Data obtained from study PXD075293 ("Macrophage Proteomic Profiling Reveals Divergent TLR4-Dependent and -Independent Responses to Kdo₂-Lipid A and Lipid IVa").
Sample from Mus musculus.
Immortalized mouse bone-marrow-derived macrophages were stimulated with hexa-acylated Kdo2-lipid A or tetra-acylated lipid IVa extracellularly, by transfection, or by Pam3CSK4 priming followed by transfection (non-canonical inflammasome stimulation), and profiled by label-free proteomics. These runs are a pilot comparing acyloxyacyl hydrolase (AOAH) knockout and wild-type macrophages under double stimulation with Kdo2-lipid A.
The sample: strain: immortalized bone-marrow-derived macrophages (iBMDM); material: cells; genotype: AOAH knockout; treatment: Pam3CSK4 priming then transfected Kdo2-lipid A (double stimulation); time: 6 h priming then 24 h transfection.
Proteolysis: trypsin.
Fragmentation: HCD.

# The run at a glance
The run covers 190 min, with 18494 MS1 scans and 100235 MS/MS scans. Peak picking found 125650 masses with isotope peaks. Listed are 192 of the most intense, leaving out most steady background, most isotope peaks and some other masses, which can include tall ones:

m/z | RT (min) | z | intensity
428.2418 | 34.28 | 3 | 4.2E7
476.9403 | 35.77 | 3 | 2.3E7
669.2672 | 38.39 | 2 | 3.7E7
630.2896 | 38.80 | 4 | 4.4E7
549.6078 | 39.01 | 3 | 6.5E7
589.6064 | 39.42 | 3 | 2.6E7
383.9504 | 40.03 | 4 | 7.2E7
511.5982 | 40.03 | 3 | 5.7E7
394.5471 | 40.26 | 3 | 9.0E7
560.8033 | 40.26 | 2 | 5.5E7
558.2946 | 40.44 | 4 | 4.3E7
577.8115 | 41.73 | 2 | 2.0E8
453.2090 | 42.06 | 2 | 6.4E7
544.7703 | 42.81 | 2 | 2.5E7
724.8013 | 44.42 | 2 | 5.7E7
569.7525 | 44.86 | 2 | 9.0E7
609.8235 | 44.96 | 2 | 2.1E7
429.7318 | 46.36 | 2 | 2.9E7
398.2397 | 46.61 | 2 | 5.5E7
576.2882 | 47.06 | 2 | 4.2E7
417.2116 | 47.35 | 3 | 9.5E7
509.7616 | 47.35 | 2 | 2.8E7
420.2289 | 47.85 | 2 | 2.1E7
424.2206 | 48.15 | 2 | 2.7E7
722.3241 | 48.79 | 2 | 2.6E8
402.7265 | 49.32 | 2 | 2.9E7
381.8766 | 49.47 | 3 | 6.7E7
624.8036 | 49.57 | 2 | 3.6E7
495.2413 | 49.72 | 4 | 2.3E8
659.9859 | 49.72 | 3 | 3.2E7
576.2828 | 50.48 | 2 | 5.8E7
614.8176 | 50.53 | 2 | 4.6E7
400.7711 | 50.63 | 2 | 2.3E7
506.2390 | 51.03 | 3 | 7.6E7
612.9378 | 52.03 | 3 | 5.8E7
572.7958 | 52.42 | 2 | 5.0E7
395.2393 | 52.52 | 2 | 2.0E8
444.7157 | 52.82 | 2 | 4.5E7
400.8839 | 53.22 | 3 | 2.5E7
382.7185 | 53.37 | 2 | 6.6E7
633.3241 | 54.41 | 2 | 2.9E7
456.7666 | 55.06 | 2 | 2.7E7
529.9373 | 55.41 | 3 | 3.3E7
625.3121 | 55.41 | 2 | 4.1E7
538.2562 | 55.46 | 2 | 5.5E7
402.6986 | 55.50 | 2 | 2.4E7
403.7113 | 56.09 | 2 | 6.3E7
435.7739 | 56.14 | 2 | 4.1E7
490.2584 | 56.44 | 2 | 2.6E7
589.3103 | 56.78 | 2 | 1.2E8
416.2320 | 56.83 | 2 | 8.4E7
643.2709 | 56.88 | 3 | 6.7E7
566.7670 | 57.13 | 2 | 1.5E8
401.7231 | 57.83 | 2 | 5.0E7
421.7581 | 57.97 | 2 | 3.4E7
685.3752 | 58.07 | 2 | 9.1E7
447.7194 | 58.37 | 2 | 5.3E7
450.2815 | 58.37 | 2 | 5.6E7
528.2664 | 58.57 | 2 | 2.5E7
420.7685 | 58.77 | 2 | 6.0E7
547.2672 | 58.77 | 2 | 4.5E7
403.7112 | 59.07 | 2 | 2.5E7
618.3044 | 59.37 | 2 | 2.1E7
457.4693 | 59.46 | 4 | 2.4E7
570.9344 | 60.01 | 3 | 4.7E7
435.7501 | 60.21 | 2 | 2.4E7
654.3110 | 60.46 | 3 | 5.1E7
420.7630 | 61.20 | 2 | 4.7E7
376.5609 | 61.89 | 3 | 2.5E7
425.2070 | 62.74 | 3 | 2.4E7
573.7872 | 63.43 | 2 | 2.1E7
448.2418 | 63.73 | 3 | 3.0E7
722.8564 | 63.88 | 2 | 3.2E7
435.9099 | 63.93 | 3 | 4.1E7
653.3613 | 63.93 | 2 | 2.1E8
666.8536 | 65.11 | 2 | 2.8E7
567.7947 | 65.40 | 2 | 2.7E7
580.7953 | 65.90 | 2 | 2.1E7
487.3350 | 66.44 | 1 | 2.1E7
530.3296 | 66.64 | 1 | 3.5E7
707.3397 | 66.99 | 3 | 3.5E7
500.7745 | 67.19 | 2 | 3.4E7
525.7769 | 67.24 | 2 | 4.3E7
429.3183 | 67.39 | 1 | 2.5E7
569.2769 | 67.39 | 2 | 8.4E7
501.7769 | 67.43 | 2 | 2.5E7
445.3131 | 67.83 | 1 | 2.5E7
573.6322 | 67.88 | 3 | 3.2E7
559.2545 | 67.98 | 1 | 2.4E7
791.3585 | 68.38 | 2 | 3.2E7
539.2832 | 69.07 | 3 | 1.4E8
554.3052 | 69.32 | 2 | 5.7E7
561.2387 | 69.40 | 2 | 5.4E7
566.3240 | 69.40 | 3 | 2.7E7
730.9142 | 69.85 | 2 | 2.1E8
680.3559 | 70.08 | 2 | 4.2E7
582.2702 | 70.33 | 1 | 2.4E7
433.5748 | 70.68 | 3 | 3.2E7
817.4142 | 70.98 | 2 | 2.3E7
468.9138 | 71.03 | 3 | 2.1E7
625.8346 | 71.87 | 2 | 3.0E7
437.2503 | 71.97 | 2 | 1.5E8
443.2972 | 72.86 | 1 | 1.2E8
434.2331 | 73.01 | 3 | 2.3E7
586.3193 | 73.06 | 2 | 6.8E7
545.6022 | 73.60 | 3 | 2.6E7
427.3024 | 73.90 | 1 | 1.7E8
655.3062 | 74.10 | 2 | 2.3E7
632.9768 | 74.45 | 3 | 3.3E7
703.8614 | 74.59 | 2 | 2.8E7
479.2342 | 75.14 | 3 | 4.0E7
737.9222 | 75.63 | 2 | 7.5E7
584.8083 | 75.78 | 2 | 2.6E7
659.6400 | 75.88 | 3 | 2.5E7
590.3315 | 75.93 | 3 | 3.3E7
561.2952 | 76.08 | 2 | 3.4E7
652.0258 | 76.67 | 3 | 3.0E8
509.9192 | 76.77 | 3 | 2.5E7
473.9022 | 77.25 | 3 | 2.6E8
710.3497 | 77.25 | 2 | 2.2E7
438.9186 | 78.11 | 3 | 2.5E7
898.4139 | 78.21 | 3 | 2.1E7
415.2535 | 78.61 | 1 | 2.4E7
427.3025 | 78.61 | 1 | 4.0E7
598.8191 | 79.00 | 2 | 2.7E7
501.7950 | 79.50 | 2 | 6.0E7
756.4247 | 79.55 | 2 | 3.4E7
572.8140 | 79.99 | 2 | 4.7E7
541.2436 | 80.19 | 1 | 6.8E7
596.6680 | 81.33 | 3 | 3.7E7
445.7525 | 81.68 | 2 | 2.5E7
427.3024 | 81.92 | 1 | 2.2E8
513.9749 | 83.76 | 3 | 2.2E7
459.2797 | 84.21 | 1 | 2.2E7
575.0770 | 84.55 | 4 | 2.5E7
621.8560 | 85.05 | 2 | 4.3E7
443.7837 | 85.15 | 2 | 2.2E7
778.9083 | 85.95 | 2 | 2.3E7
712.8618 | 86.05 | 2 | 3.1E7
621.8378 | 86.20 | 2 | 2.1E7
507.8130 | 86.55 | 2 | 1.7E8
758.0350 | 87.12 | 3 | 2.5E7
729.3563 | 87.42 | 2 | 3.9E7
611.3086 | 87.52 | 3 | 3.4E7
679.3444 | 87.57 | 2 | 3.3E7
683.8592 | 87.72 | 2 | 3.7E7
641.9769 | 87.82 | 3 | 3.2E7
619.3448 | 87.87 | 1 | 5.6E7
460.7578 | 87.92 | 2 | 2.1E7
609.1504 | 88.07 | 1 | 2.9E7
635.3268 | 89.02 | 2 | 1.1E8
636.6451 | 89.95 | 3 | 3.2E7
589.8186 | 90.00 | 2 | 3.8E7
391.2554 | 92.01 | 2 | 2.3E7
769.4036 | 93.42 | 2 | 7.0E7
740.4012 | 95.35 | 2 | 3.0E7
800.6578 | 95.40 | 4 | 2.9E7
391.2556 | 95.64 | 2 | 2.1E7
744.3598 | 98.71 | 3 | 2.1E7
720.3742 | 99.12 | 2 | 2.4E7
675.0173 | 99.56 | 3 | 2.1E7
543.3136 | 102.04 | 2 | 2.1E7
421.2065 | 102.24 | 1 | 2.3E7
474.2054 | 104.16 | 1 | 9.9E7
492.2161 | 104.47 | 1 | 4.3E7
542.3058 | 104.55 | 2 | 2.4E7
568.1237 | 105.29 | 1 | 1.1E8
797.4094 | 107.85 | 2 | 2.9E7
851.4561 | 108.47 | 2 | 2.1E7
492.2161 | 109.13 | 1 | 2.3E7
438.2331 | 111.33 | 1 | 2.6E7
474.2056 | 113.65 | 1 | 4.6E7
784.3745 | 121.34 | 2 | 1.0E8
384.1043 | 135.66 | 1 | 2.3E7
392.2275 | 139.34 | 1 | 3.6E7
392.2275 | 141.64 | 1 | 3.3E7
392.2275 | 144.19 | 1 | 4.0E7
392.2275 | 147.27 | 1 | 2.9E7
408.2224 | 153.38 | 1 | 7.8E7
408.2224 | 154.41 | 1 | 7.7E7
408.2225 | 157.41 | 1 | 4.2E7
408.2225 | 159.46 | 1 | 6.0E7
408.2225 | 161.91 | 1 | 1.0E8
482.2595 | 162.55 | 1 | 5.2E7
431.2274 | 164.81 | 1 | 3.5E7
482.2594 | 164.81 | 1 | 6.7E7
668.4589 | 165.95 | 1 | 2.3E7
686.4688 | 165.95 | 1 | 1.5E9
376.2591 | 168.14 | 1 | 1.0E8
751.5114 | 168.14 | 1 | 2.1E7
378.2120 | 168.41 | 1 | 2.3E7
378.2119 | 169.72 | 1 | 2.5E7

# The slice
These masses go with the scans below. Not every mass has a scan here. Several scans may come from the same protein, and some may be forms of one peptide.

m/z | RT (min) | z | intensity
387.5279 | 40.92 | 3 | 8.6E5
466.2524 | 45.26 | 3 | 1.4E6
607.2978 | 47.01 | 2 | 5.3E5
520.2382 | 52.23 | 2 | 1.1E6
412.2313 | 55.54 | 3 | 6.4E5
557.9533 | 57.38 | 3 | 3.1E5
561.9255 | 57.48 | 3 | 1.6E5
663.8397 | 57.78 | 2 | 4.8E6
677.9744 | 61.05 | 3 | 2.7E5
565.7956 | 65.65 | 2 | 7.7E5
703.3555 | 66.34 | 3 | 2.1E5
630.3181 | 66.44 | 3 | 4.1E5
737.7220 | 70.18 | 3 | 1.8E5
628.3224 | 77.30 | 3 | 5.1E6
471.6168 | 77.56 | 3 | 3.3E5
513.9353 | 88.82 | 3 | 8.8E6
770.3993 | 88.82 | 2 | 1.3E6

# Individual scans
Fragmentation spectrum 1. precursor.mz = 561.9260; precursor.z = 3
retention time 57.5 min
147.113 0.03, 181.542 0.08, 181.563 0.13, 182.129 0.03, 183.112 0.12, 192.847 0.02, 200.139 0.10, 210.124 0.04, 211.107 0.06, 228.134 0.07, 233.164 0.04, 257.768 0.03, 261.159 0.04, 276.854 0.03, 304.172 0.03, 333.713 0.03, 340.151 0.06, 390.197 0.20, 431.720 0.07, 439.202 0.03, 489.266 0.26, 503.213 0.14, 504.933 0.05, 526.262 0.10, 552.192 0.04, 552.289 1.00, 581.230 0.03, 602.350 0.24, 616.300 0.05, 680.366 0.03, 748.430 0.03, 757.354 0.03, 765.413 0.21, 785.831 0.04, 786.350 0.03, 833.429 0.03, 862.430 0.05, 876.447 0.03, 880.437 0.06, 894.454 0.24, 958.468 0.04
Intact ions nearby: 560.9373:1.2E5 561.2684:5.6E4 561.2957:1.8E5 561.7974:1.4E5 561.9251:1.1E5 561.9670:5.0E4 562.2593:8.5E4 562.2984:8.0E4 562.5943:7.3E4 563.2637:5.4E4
Peptide call: unidentified

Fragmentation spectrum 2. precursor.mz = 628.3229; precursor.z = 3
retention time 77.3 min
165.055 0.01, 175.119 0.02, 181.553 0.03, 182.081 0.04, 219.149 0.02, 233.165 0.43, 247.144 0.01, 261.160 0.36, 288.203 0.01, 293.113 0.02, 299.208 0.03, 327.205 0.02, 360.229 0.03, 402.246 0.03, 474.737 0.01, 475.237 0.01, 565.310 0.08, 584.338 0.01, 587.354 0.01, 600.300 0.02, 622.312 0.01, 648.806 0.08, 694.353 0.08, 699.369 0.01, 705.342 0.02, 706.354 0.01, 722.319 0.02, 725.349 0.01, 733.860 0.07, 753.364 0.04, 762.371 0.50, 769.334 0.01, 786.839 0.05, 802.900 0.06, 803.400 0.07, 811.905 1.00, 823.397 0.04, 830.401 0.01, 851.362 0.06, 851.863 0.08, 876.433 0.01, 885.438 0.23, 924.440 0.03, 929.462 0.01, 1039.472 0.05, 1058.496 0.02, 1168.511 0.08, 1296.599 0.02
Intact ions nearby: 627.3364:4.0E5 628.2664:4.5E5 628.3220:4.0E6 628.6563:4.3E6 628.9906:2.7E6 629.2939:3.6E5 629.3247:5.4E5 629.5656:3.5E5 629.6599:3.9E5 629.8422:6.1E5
Peptide call: IFVGGIKEDTEEYNLR
Reliability: very strong, 99%
From: Heterogeneous nuclear ribonucleoprotein A3 (Hnrnpa3, Q8BG05)
Peaks accounted for: 811.91 [y14²⁺], 762.37 [y13²⁺], 233.17 [a2], 261.16 [b2], 885.44 [y15²⁺], 694.35 [y5], 648.81 [y10²⁺], 565.31 [y4], 1168.51 [y9], 803.40 [y14-H2O²⁺ isotope], 733.86 [y12²⁺], 802.90 [y14-H2O²⁺], 1039.47 [y8], 823.40 [y6], 753.36 [y13-H2O²⁺], 924.44 [y7], 299.21 [GIK internal], 402.25 [y3], 360.23 [b3], 1296.60 [y10], 219.15 [FV-CO internal], 327.21 [VGGI internal], 175.12 [y1], 293.11 [EY internal], 587.35 [b6], 876.43 [y15-H2O²⁺], 247.14 [FV internal], 288.20 [y2], 725.35 [y12-NH3²⁺]

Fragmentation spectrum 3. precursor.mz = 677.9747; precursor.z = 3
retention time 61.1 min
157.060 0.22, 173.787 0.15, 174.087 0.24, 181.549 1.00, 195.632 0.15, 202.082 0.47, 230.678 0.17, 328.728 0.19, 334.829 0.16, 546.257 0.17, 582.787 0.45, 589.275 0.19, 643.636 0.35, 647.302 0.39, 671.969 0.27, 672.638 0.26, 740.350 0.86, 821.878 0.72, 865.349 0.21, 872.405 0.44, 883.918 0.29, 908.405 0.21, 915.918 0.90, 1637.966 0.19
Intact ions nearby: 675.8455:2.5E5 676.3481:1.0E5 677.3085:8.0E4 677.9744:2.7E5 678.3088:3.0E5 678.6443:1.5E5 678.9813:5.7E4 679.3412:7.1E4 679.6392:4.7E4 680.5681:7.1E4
Peptide call: NSSTYWEGKADM[Oxidation]ETLQR
Reliability: strong, 90%
From: Threonine--tRNA ligase 1, cytoplasmic (Tars1, Q9D0R2)
Peaks accounted for: 915.92 [y15²⁺], 740.35 [y12²⁺], 821.88 [y13²⁺], 202.08 [b2], 582.79 [y10²⁺], 872.41 [y14²⁺], 647.30 [y11²⁺], 883.92 [y15-CH4SO²⁺], 671.97 [prec-H2O³⁺], 174.09 [a2], 908.41 [y7]

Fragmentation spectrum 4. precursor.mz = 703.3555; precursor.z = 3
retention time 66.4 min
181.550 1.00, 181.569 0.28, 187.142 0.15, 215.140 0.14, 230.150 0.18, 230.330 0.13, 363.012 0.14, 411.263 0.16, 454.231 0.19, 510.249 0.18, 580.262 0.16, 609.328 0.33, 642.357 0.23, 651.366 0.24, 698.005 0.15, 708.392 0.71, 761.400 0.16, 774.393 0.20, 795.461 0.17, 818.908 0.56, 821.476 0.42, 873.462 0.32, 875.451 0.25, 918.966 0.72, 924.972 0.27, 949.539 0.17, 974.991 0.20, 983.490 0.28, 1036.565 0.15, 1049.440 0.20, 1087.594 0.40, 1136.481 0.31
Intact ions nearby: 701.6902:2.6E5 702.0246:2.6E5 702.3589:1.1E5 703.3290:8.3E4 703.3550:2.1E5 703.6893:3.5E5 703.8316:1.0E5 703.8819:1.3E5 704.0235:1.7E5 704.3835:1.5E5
Peptide call: AAESIDQKNDSQLVVEAYK
Reliability: very strong, 99%
From: Formin-binding protein 1 (Fnbp1, Q80TY0)
Peaks accounted for: 918.97 [y16²⁺], 708.39 [y6], 818.91 [y14²⁺], 821.48 [y7], 609.33 [y5], 983.49 [y17²⁺], 875.45 [y15²⁺], 974.99 [y17-NH3²⁺], 454.23 [b5-H2O], 510.25 [y4], 949.54 [y8], 580.26 [b11²⁺], 761.40 [y13²⁺], 1036.57 [y9]

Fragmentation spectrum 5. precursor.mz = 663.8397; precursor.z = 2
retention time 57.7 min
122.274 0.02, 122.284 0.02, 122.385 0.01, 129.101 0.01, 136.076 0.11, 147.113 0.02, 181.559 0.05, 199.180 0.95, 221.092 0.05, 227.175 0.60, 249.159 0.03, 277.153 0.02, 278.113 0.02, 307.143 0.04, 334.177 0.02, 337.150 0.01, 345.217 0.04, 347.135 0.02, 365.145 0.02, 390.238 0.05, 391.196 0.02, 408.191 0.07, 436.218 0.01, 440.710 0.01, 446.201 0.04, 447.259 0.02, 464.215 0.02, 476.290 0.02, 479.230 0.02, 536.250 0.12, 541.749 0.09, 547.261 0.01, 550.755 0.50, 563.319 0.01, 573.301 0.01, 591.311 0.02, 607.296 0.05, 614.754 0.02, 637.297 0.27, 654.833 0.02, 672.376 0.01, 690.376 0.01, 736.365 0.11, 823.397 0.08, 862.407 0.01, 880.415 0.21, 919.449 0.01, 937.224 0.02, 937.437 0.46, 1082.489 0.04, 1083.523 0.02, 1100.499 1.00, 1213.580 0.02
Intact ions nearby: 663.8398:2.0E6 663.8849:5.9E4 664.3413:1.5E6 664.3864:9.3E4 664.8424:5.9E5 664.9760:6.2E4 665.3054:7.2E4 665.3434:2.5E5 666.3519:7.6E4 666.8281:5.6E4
Peptide call: IIYGGSVTGATC[Carbamidomethyl]K
Reliability: very strong, 99%
From: Triosephosphate isomerase (Tpi1, P17751)
Peaks accounted for: 1100.50 [y11], 199.18 [a2], 227.18 [b2], 550.76 [y11²⁺], 937.44 [y10], 637.30 [y6], 880.42 [y9], 536.25 [y5], 136.08 [Y immonium], 736.37 [y7], 541.75 [y11-H2O²⁺], 823.40 [y8], 408.19 [y3], 390.24 [b3], 221.09 [YG internal], 607.30 [y12²⁺], 1082.49 [y11-H2O], 307.14 [y2], 249.16 [IY-CO internal], 447.26 [b4], 278.11 [YGG internal], 365.15 [YGGS internal], 479.23 [y4], 1213.58 [y12], 334.18 [IYG internal], 277.15 [IY internal], 654.83 [prec-H2O²⁺], 147.11 [y1], 591.31 [b6], 391.20 [IYGG internal], 672.38 [b7-H2O], 690.38 [b7], 563.32 [a6], 440.71 [y9²⁺], 129.10 [y1-H2O], 573.30 [b6-H2O], 862.41 [y9-H2O]

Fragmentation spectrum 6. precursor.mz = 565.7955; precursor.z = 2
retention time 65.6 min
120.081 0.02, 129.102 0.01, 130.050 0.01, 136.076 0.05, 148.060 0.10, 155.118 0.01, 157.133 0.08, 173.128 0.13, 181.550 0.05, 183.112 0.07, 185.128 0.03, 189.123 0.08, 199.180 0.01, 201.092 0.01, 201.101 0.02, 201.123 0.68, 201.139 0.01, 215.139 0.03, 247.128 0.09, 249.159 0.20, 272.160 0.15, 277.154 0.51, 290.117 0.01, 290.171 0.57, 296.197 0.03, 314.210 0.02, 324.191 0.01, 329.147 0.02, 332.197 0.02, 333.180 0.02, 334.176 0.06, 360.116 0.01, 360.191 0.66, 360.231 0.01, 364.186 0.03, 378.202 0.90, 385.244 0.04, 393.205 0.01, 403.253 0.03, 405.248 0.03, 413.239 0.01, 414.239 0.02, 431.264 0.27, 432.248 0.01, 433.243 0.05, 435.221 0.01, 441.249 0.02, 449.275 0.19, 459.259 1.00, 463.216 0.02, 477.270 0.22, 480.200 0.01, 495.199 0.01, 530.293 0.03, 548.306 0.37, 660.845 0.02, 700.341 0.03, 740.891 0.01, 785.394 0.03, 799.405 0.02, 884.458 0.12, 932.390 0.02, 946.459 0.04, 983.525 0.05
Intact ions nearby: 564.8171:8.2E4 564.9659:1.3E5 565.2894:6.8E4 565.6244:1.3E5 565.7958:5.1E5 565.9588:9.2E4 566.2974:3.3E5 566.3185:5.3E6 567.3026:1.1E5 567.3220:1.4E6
Peptide call: AIFTGHSAVVE
Reliability: weak, 60%
Alternatives: something else (weak, 40%)
From: Histone-binding protein RBBP7 (Rbbp7, Q60973), if the peptide is right
Peaks accounted for: 884.46 [b9], 148.06 [y1], 247.13 [y2], 157.13 [a2], 433.24 [b4], 983.53 [b10], 946.46 [y9], 185.13 [b2], 785.39 [b8], 405.25 [a4], 332.20 [b3], 120.08 [F immonium], 130.05 [y1-H2O], 393.21 [b8²⁺]

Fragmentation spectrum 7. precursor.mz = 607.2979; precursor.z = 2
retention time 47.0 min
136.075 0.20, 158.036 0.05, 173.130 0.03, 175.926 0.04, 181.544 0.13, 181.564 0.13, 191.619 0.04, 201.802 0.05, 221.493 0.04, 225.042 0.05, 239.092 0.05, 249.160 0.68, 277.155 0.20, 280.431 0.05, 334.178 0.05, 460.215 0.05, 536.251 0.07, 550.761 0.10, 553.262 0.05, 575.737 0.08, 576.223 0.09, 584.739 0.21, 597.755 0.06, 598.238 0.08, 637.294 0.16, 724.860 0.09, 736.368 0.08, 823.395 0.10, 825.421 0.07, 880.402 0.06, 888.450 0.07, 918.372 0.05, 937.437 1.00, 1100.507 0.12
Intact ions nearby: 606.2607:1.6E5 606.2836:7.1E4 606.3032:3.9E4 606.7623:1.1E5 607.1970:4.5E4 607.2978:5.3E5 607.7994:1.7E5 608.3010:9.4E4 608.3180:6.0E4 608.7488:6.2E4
Relative to scan 5, this peptide measures about 113.08 Da lighter. Recurring here: that scan's y5, y6, y7, y8, y10, y11 and y11²⁺. Moved by the same mass: scan 5's b3 to 277.16 (b2 here), b4 to 334.18 (b3 here).
Peptide call: IYGGSVTGATC[Carbamidomethyl]K
Reliability: very strong, 99%
From: Triosephosphate isomerase (Tpi1, P17751)
Peaks accounted for: 937.44 [y10], 249.16 [a2], 277.16 [b2], 136.08 [Y immonium], 637.29 [y6], 1100.51 [y11], 550.76 [y11²⁺], 823.40 [y8], 736.37 [y7], 536.25 [y5], 460.22 [b5-H2O], 334.18 [b3]

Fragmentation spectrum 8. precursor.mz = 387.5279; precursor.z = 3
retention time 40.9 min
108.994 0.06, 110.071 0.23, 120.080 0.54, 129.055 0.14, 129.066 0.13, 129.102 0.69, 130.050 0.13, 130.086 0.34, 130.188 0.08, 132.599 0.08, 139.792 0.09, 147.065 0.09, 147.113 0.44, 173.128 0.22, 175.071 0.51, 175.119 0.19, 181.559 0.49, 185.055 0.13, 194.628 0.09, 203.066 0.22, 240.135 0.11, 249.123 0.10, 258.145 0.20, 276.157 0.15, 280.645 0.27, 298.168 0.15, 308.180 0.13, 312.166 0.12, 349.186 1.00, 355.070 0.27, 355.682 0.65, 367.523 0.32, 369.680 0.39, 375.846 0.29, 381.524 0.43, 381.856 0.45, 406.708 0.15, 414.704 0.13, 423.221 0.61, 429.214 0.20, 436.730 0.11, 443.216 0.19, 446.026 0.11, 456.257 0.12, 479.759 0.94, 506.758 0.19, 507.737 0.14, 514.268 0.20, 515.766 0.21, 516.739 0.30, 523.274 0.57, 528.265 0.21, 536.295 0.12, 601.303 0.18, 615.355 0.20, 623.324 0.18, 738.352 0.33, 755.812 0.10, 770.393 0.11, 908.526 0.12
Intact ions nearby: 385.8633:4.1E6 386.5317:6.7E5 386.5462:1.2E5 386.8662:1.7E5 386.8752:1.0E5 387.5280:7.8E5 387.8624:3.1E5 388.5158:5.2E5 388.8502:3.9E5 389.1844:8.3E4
Peptide call: DSLREHFEK
Reliability: very strong, 99%
From: Heterogeneous nuclear ribonucleoprotein A3 (Hnrnpa3, Q8BG05)
Peaks accounted for: 349.19 [y8³⁺], 479.76 [y7²⁺], 129.10 [y1-H2O], 423.22 [y3], 523.27 [y8²⁺], 120.08 [F immonium], 175.07 [a2], 381.86 [prec-NH3³⁺], 147.11 [y1], 381.52 [prec-H2O³⁺], 369.68 [b6²⁺], 130.09 [y1-NH3], 738.35 [b6], 280.65 [y4²⁺], 110.07 [H immonium], 203.07 [b2], 514.27 [y8-H2O²⁺], 258.15 [y2-H2O], 443.22 [b7²⁺], 276.16 [y2], 507.74 [b8²⁺], 185.06 [b2-H2O], 414.70 [y6-NH3²⁺], 536.30 [LREH internal]

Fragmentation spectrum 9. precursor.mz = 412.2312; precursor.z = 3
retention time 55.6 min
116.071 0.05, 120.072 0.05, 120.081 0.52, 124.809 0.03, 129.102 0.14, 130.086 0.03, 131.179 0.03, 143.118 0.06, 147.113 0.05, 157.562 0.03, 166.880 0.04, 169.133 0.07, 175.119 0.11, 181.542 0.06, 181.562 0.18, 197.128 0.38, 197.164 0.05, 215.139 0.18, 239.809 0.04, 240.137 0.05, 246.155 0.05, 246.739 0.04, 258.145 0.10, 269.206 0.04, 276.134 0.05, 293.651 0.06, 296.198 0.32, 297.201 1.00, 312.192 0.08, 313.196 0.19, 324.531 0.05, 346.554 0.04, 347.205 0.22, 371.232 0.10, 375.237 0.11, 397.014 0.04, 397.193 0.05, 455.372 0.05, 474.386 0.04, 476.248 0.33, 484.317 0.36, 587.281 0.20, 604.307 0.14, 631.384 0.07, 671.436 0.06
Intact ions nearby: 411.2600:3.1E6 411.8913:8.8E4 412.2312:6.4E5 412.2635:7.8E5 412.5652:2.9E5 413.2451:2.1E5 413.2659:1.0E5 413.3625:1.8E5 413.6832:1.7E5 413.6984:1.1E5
Peptide call: KELIFQETAR
Reliability: very strong, 99%
From: Mitogen-activated protein kinase 3 (Mapk3, Q63844)
Peaks accounted for: 120.08 [F immonium], 484.32 [b4], 476.25 [y4], 347.21 [y3], 587.28 [y5-NH3], 604.31 [y5], 175.12 [y1], 371.23 [b3], 258.15 [b2], 631.38 [b5], 293.65 [y5-H2O²⁺], 246.16 [y2], 240.14 [b2-H2O]

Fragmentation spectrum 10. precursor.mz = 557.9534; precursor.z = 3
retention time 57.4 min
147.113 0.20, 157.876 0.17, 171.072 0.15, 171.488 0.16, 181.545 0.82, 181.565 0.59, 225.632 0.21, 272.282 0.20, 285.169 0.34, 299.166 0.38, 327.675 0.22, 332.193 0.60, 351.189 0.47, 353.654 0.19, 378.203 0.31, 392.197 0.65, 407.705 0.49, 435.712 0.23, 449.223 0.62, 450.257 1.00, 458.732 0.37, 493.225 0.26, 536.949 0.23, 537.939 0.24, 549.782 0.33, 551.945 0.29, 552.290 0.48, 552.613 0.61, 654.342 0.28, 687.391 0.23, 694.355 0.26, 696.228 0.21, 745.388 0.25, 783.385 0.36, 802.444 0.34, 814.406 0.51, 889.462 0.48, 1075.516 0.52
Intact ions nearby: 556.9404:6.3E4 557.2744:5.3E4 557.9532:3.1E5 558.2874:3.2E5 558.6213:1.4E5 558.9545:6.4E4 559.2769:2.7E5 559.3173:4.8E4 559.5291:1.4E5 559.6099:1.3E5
Peptide call: [Carbamidomethyl]-RHVFGESDELIGQK
Reliability: moderate, 65%
Alternatives: RH[Carbamidomethyl]VFGESDELIGQK (very weak, 10%); something else (very weak, 25%)
The doubt is over which residue is modified.
From: Triosephosphate isomerase (Tpi1, P17751), if the peptide is right
Peaks accounted for (best match): 450.26 [b3], 392.20 [b6²⁺], 332.19 [y3], 1075.52 [y10], 889.46 [y8], 351.19 [b2], 299.17 [b4²⁺], 783.39 [b6], 802.44 [y7], 551.95 [prec-H2O³⁺], 654.34 [b5], 493.23 [b8²⁺], 435.71 [b7²⁺], 687.39 [y6], 327.68 [b5²⁺], 225.63 [b3²⁺], 147.11 [y1]

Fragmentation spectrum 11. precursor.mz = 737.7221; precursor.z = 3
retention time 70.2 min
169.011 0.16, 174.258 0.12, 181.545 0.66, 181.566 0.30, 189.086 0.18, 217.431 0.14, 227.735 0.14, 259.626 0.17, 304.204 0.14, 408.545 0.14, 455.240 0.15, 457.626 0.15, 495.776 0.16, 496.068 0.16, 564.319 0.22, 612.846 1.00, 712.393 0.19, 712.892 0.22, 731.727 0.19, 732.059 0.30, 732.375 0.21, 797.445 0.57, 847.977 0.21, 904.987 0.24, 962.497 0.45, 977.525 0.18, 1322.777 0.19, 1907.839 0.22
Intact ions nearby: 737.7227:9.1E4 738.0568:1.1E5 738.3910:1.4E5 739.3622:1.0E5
Peptide call: STVDNTGLAQPPPHIPVTPNR
Reliability: strong, 90%
From: Tensin-3 (Tns3, Q5SSZ5)
Peaks accounted for: 612.85 [y11²⁺], 797.45 [y15²⁺], 962.50 [y18²⁺], 904.99 [y17²⁺], 712.89 [y13²⁺ isotope], 564.32 [y10²⁺], 847.98 [y16²⁺], 712.39 [y13²⁺], 189.09 [b2]

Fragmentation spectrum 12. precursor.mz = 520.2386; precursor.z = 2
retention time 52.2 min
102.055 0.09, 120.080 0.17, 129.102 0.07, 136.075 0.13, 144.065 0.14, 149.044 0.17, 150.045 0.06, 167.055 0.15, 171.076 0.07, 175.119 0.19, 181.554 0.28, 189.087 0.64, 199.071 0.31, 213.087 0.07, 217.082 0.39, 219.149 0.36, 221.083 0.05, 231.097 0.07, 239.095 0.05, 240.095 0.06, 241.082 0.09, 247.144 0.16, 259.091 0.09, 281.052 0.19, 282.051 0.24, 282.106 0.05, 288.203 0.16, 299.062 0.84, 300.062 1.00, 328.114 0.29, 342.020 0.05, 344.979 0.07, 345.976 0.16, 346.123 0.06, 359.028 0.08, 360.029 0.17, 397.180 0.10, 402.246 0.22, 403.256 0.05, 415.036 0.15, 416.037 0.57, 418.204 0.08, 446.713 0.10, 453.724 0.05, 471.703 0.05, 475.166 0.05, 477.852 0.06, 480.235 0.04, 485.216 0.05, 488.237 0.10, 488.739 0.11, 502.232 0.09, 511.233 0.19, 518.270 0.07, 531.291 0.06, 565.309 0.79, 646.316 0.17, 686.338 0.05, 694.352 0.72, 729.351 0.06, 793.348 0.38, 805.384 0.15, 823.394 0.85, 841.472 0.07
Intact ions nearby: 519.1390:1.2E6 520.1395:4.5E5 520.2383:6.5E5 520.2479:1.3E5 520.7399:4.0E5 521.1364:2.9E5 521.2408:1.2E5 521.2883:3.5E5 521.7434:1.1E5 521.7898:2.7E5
Relative to scan 2, this peptide measures about 843.48 Da lighter. Shared peaks include scan 2's y1, y2, y3, y4, y5 and y6.
Peptide call: DTEEYNLR
Reliability: very strong, 99%
From: Heterogeneous nuclear ribonucleoprotein A3 (Hnrnpa3, Q8BG05)
Peaks accounted for: 823.39 [y6], 565.31 [y4], 694.35 [y5], 189.09 [a2], 217.08 [b2], 199.07 [b2-H2O], 328.11 [b3-H2O], 402.25 [y3], 511.23 [prec-H2O²⁺], 175.12 [y1], 288.20 [y2], 805.38 [y6-H2O], 136.08 [Y immonium], 259.09 [EE internal], 241.08 [EE-H2O internal], 102.06 [E immonium], 213.09 [TE-H2O internal], 231.10 [TE internal], 346.12 [b3], 475.17 [b4], 453.72 [y7-H2O²⁺]

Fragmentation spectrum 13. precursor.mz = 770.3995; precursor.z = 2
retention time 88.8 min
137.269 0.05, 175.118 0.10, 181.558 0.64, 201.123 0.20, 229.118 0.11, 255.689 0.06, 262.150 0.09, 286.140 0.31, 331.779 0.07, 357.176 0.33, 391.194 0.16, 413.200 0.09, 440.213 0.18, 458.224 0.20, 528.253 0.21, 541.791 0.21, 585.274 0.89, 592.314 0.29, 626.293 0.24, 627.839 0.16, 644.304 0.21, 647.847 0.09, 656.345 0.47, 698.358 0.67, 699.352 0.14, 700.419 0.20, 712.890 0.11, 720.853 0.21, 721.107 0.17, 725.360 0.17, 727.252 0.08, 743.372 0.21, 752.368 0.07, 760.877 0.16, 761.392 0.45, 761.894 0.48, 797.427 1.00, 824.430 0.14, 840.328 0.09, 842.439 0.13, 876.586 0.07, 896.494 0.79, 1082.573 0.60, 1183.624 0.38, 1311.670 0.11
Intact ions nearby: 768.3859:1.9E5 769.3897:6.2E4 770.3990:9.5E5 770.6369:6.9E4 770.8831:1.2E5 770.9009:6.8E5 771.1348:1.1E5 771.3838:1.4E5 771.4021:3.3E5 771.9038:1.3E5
Peptide call: DLGATWVVLGHSER
Reliability: very strong, 99%
From: Triosephosphate isomerase (Tpi1, P17751)
Peaks accounted for: 797.43 [y7], 585.27 [y5], 896.49 [y8], 698.36 [y6], 1082.57 [y9], 761.89 [prec-H2O²⁺ isotope], 656.35 [y12²⁺], 761.39 [prec-H2O²⁺], 1183.62 [y10], 357.18 [b4], 286.14 [b3], 592.31 [y10²⁺], 626.29 [b6-H2O], 644.30 [b6], 541.79 [y9²⁺], 743.37 [b7], 528.25 [y4], 201.12 [a2], 458.22 [b5], 440.21 [b5-H2O], 725.36 [b7-H2O], 391.19 [y3], 627.84 [y11²⁺], 824.43 [b8-H2O], 842.44 [b8], 229.12 [b2], 712.89 [y13²⁺], 1311.67 [y12], 175.12 [y1]

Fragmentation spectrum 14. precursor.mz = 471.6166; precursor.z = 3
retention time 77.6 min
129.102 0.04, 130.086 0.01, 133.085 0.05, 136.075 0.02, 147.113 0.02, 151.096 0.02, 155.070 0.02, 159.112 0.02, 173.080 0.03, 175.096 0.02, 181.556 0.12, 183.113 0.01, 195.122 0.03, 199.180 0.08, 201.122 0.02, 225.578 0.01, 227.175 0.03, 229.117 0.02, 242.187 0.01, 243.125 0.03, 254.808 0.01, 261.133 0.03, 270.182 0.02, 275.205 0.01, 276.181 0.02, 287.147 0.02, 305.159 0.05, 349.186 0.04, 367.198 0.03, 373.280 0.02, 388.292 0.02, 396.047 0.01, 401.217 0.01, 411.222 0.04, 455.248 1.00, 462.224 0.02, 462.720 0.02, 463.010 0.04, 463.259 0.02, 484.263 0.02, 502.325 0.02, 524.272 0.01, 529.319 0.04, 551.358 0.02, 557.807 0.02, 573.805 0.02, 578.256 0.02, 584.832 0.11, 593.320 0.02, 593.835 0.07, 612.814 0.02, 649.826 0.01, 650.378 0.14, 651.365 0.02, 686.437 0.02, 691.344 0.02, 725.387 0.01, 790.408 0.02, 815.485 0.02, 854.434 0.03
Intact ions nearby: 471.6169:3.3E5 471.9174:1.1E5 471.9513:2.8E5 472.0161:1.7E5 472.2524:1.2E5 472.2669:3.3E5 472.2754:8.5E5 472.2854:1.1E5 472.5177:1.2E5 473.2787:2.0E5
Peptide call: ILELQVQSILEK
Reliability: strong, 95%
From: Interferon-induced helicase C domain-containing protein 1 (Ifih1, Q8R5F7)
Peaks accounted for: 650.38 [y11²⁺], 584.83 [y10-H2O²⁺], 199.18 [a2], 593.84 [y10²⁺], 529.32 [y9²⁺], 129.10 [y1-H2O], 227.18 [b2], 195.12 [y3²⁺], 147.11 [y1], 502.33 [y4], 130.09 [y1-NH3]

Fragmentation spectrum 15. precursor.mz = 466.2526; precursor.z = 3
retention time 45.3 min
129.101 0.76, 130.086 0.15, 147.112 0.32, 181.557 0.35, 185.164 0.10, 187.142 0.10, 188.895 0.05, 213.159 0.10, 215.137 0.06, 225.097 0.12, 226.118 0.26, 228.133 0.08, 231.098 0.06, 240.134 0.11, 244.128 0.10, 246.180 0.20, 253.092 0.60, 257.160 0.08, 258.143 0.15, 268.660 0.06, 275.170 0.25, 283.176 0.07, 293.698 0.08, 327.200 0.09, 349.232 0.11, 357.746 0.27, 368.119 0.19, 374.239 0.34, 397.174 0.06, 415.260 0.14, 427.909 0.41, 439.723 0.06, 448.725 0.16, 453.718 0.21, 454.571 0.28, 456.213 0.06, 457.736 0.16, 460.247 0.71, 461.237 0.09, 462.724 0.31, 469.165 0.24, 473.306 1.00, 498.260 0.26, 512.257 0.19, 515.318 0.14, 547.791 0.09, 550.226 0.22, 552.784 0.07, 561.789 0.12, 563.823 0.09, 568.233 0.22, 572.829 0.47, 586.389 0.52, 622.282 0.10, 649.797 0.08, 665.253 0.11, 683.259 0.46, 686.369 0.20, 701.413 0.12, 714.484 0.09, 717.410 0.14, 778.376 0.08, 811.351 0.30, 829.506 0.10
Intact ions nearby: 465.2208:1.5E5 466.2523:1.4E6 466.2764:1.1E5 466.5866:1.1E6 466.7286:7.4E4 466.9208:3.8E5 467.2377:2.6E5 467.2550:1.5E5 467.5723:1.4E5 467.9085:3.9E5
Peptide call: DHDTVDKIVVQK
Reliability: very strong, 99%
From: Heterogeneous nuclear ribonucleoprotein A3 (Hnrnpa3, Q8BG05)
Peaks accounted for: 473.31 [y4], 129.10 [y1-H2O], 460.25 [prec-H2O³⁺], 253.09 [b2], 586.39 [y5], 572.83 [y10²⁺], 683.26 [b6], 427.91 [y11³⁺], 374.24 [y3], 147.11 [y1], 462.72 [b8²⁺], 811.35 [b7], 357.75 [y6²⁺], 275.17 [y2], 469.17 [b4], 568.23 [b5], 550.23 [b5-H2O], 453.72 [b8-H2O²⁺], 368.12 [b3], 512.26 [b9²⁺], 258.14 [y2-NH3], 130.09 [y1-NH3], 515.32 [y9²⁺], 415.26 [y7²⁺], 561.79 [b10²⁺], 225.10 [a2], 349.23 [y6-NH3²⁺], 665.25 [b6-H2O], 185.16 [IV-CO internal], 244.13 [DK internal], 829.51 [y7], 213.16 [IV internal], 714.48 [y6], 563.82 [y10-H2O²⁺], 327.20 [VVQ internal], 228.13 [VQ internal], 257.16 [y2-H2O], 293.70 [y5²⁺], 552.78 [b10-H2O²⁺], 397.17 [b7-H2O²⁺]

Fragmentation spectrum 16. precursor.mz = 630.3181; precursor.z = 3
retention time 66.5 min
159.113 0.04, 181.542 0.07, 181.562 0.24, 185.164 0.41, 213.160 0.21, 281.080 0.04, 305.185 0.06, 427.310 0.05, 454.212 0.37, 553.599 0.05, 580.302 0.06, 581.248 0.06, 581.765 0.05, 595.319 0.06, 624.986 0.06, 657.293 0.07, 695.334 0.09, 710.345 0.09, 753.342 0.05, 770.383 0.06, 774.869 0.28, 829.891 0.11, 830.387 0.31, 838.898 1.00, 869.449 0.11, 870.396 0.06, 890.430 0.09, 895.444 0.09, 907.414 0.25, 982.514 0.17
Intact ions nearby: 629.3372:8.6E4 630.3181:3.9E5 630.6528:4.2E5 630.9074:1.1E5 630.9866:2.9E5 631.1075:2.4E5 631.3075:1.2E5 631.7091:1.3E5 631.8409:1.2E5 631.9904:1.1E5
Peptide call: VIQEGRGELPDFQDGTK
Reliability: very strong, 99%
From: AH receptor-interacting protein (Aip, O08915)
Peaks accounted for: 838.90 [y15²⁺], 185.16 [a2], 454.21 [y8²⁺], 830.39 [y15-NH3²⁺], 774.87 [y14²⁺], 907.41 [y8], 213.16 [b2], 982.51 [b9], 869.45 [b8], 829.89 [y15-H2O²⁺], 695.33 [y6], 710.35 [y13²⁺], 895.44 [y16²⁺], 305.19 [y3]

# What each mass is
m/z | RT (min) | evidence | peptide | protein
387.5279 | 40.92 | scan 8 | DSLREHFEK | Hnrnpa3
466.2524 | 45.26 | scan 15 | DHDTVDKIVVQK | Hnrnpa3
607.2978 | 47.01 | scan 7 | IYGGSVTGATC[Carbamidomethyl]K | Tpi1
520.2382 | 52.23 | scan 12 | DTEEYNLR | Hnrnpa3
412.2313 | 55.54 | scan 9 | KELIFQETAR | Mapk3
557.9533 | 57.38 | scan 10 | [Carbamidomethyl]-RHVFGESDELIGQK (uncertain) | Tpi1, if the peptide is right
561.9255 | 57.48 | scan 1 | unlabelled | -
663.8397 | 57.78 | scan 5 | IIYGGSVTGATC[Carbamidomethyl]K | Tpi1
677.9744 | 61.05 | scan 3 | NSSTYWEGKADM[Oxidation]ETLQR | Tars1
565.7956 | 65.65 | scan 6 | AIFTGHSAVVE (uncertain) | Rbbp7, if the peptide is right
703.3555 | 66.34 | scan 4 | AAESIDQKNDSQLVVEAYK | Fnbp1
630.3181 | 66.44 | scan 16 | VIQEGRGELPDFQDGTK | Aip
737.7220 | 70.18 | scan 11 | STVDNTGLAQPPPHIPVTPNR | Tns3
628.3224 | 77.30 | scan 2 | IFVGGIKEDTEEYNLR | Hnrnpa3
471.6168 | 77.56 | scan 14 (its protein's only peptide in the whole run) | ILELQVQSILEK | Ifih1 (rests on one peptide)
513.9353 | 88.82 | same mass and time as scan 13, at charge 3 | DLGATWVVLGHSER | Tpi1
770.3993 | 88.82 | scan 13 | DLGATWVVLGHSER | Tpi1

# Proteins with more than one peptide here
- Scans 2, 8, 12 and 15: 4 peptides of Heterogeneous nuclear ribonucleoprotein A3 (Hnrnpa3, Q8BG05). These scans cover residues 49-57, 128-143 and 176-187 of its 379 residues.
- Scans 5, 7 and 13: 3 peptides of Triosephosphate isomerase (Tpi1, P17751). These scans cover residues 86-99 and 207-219 of its 249 residues. Scan 10 may belong here too.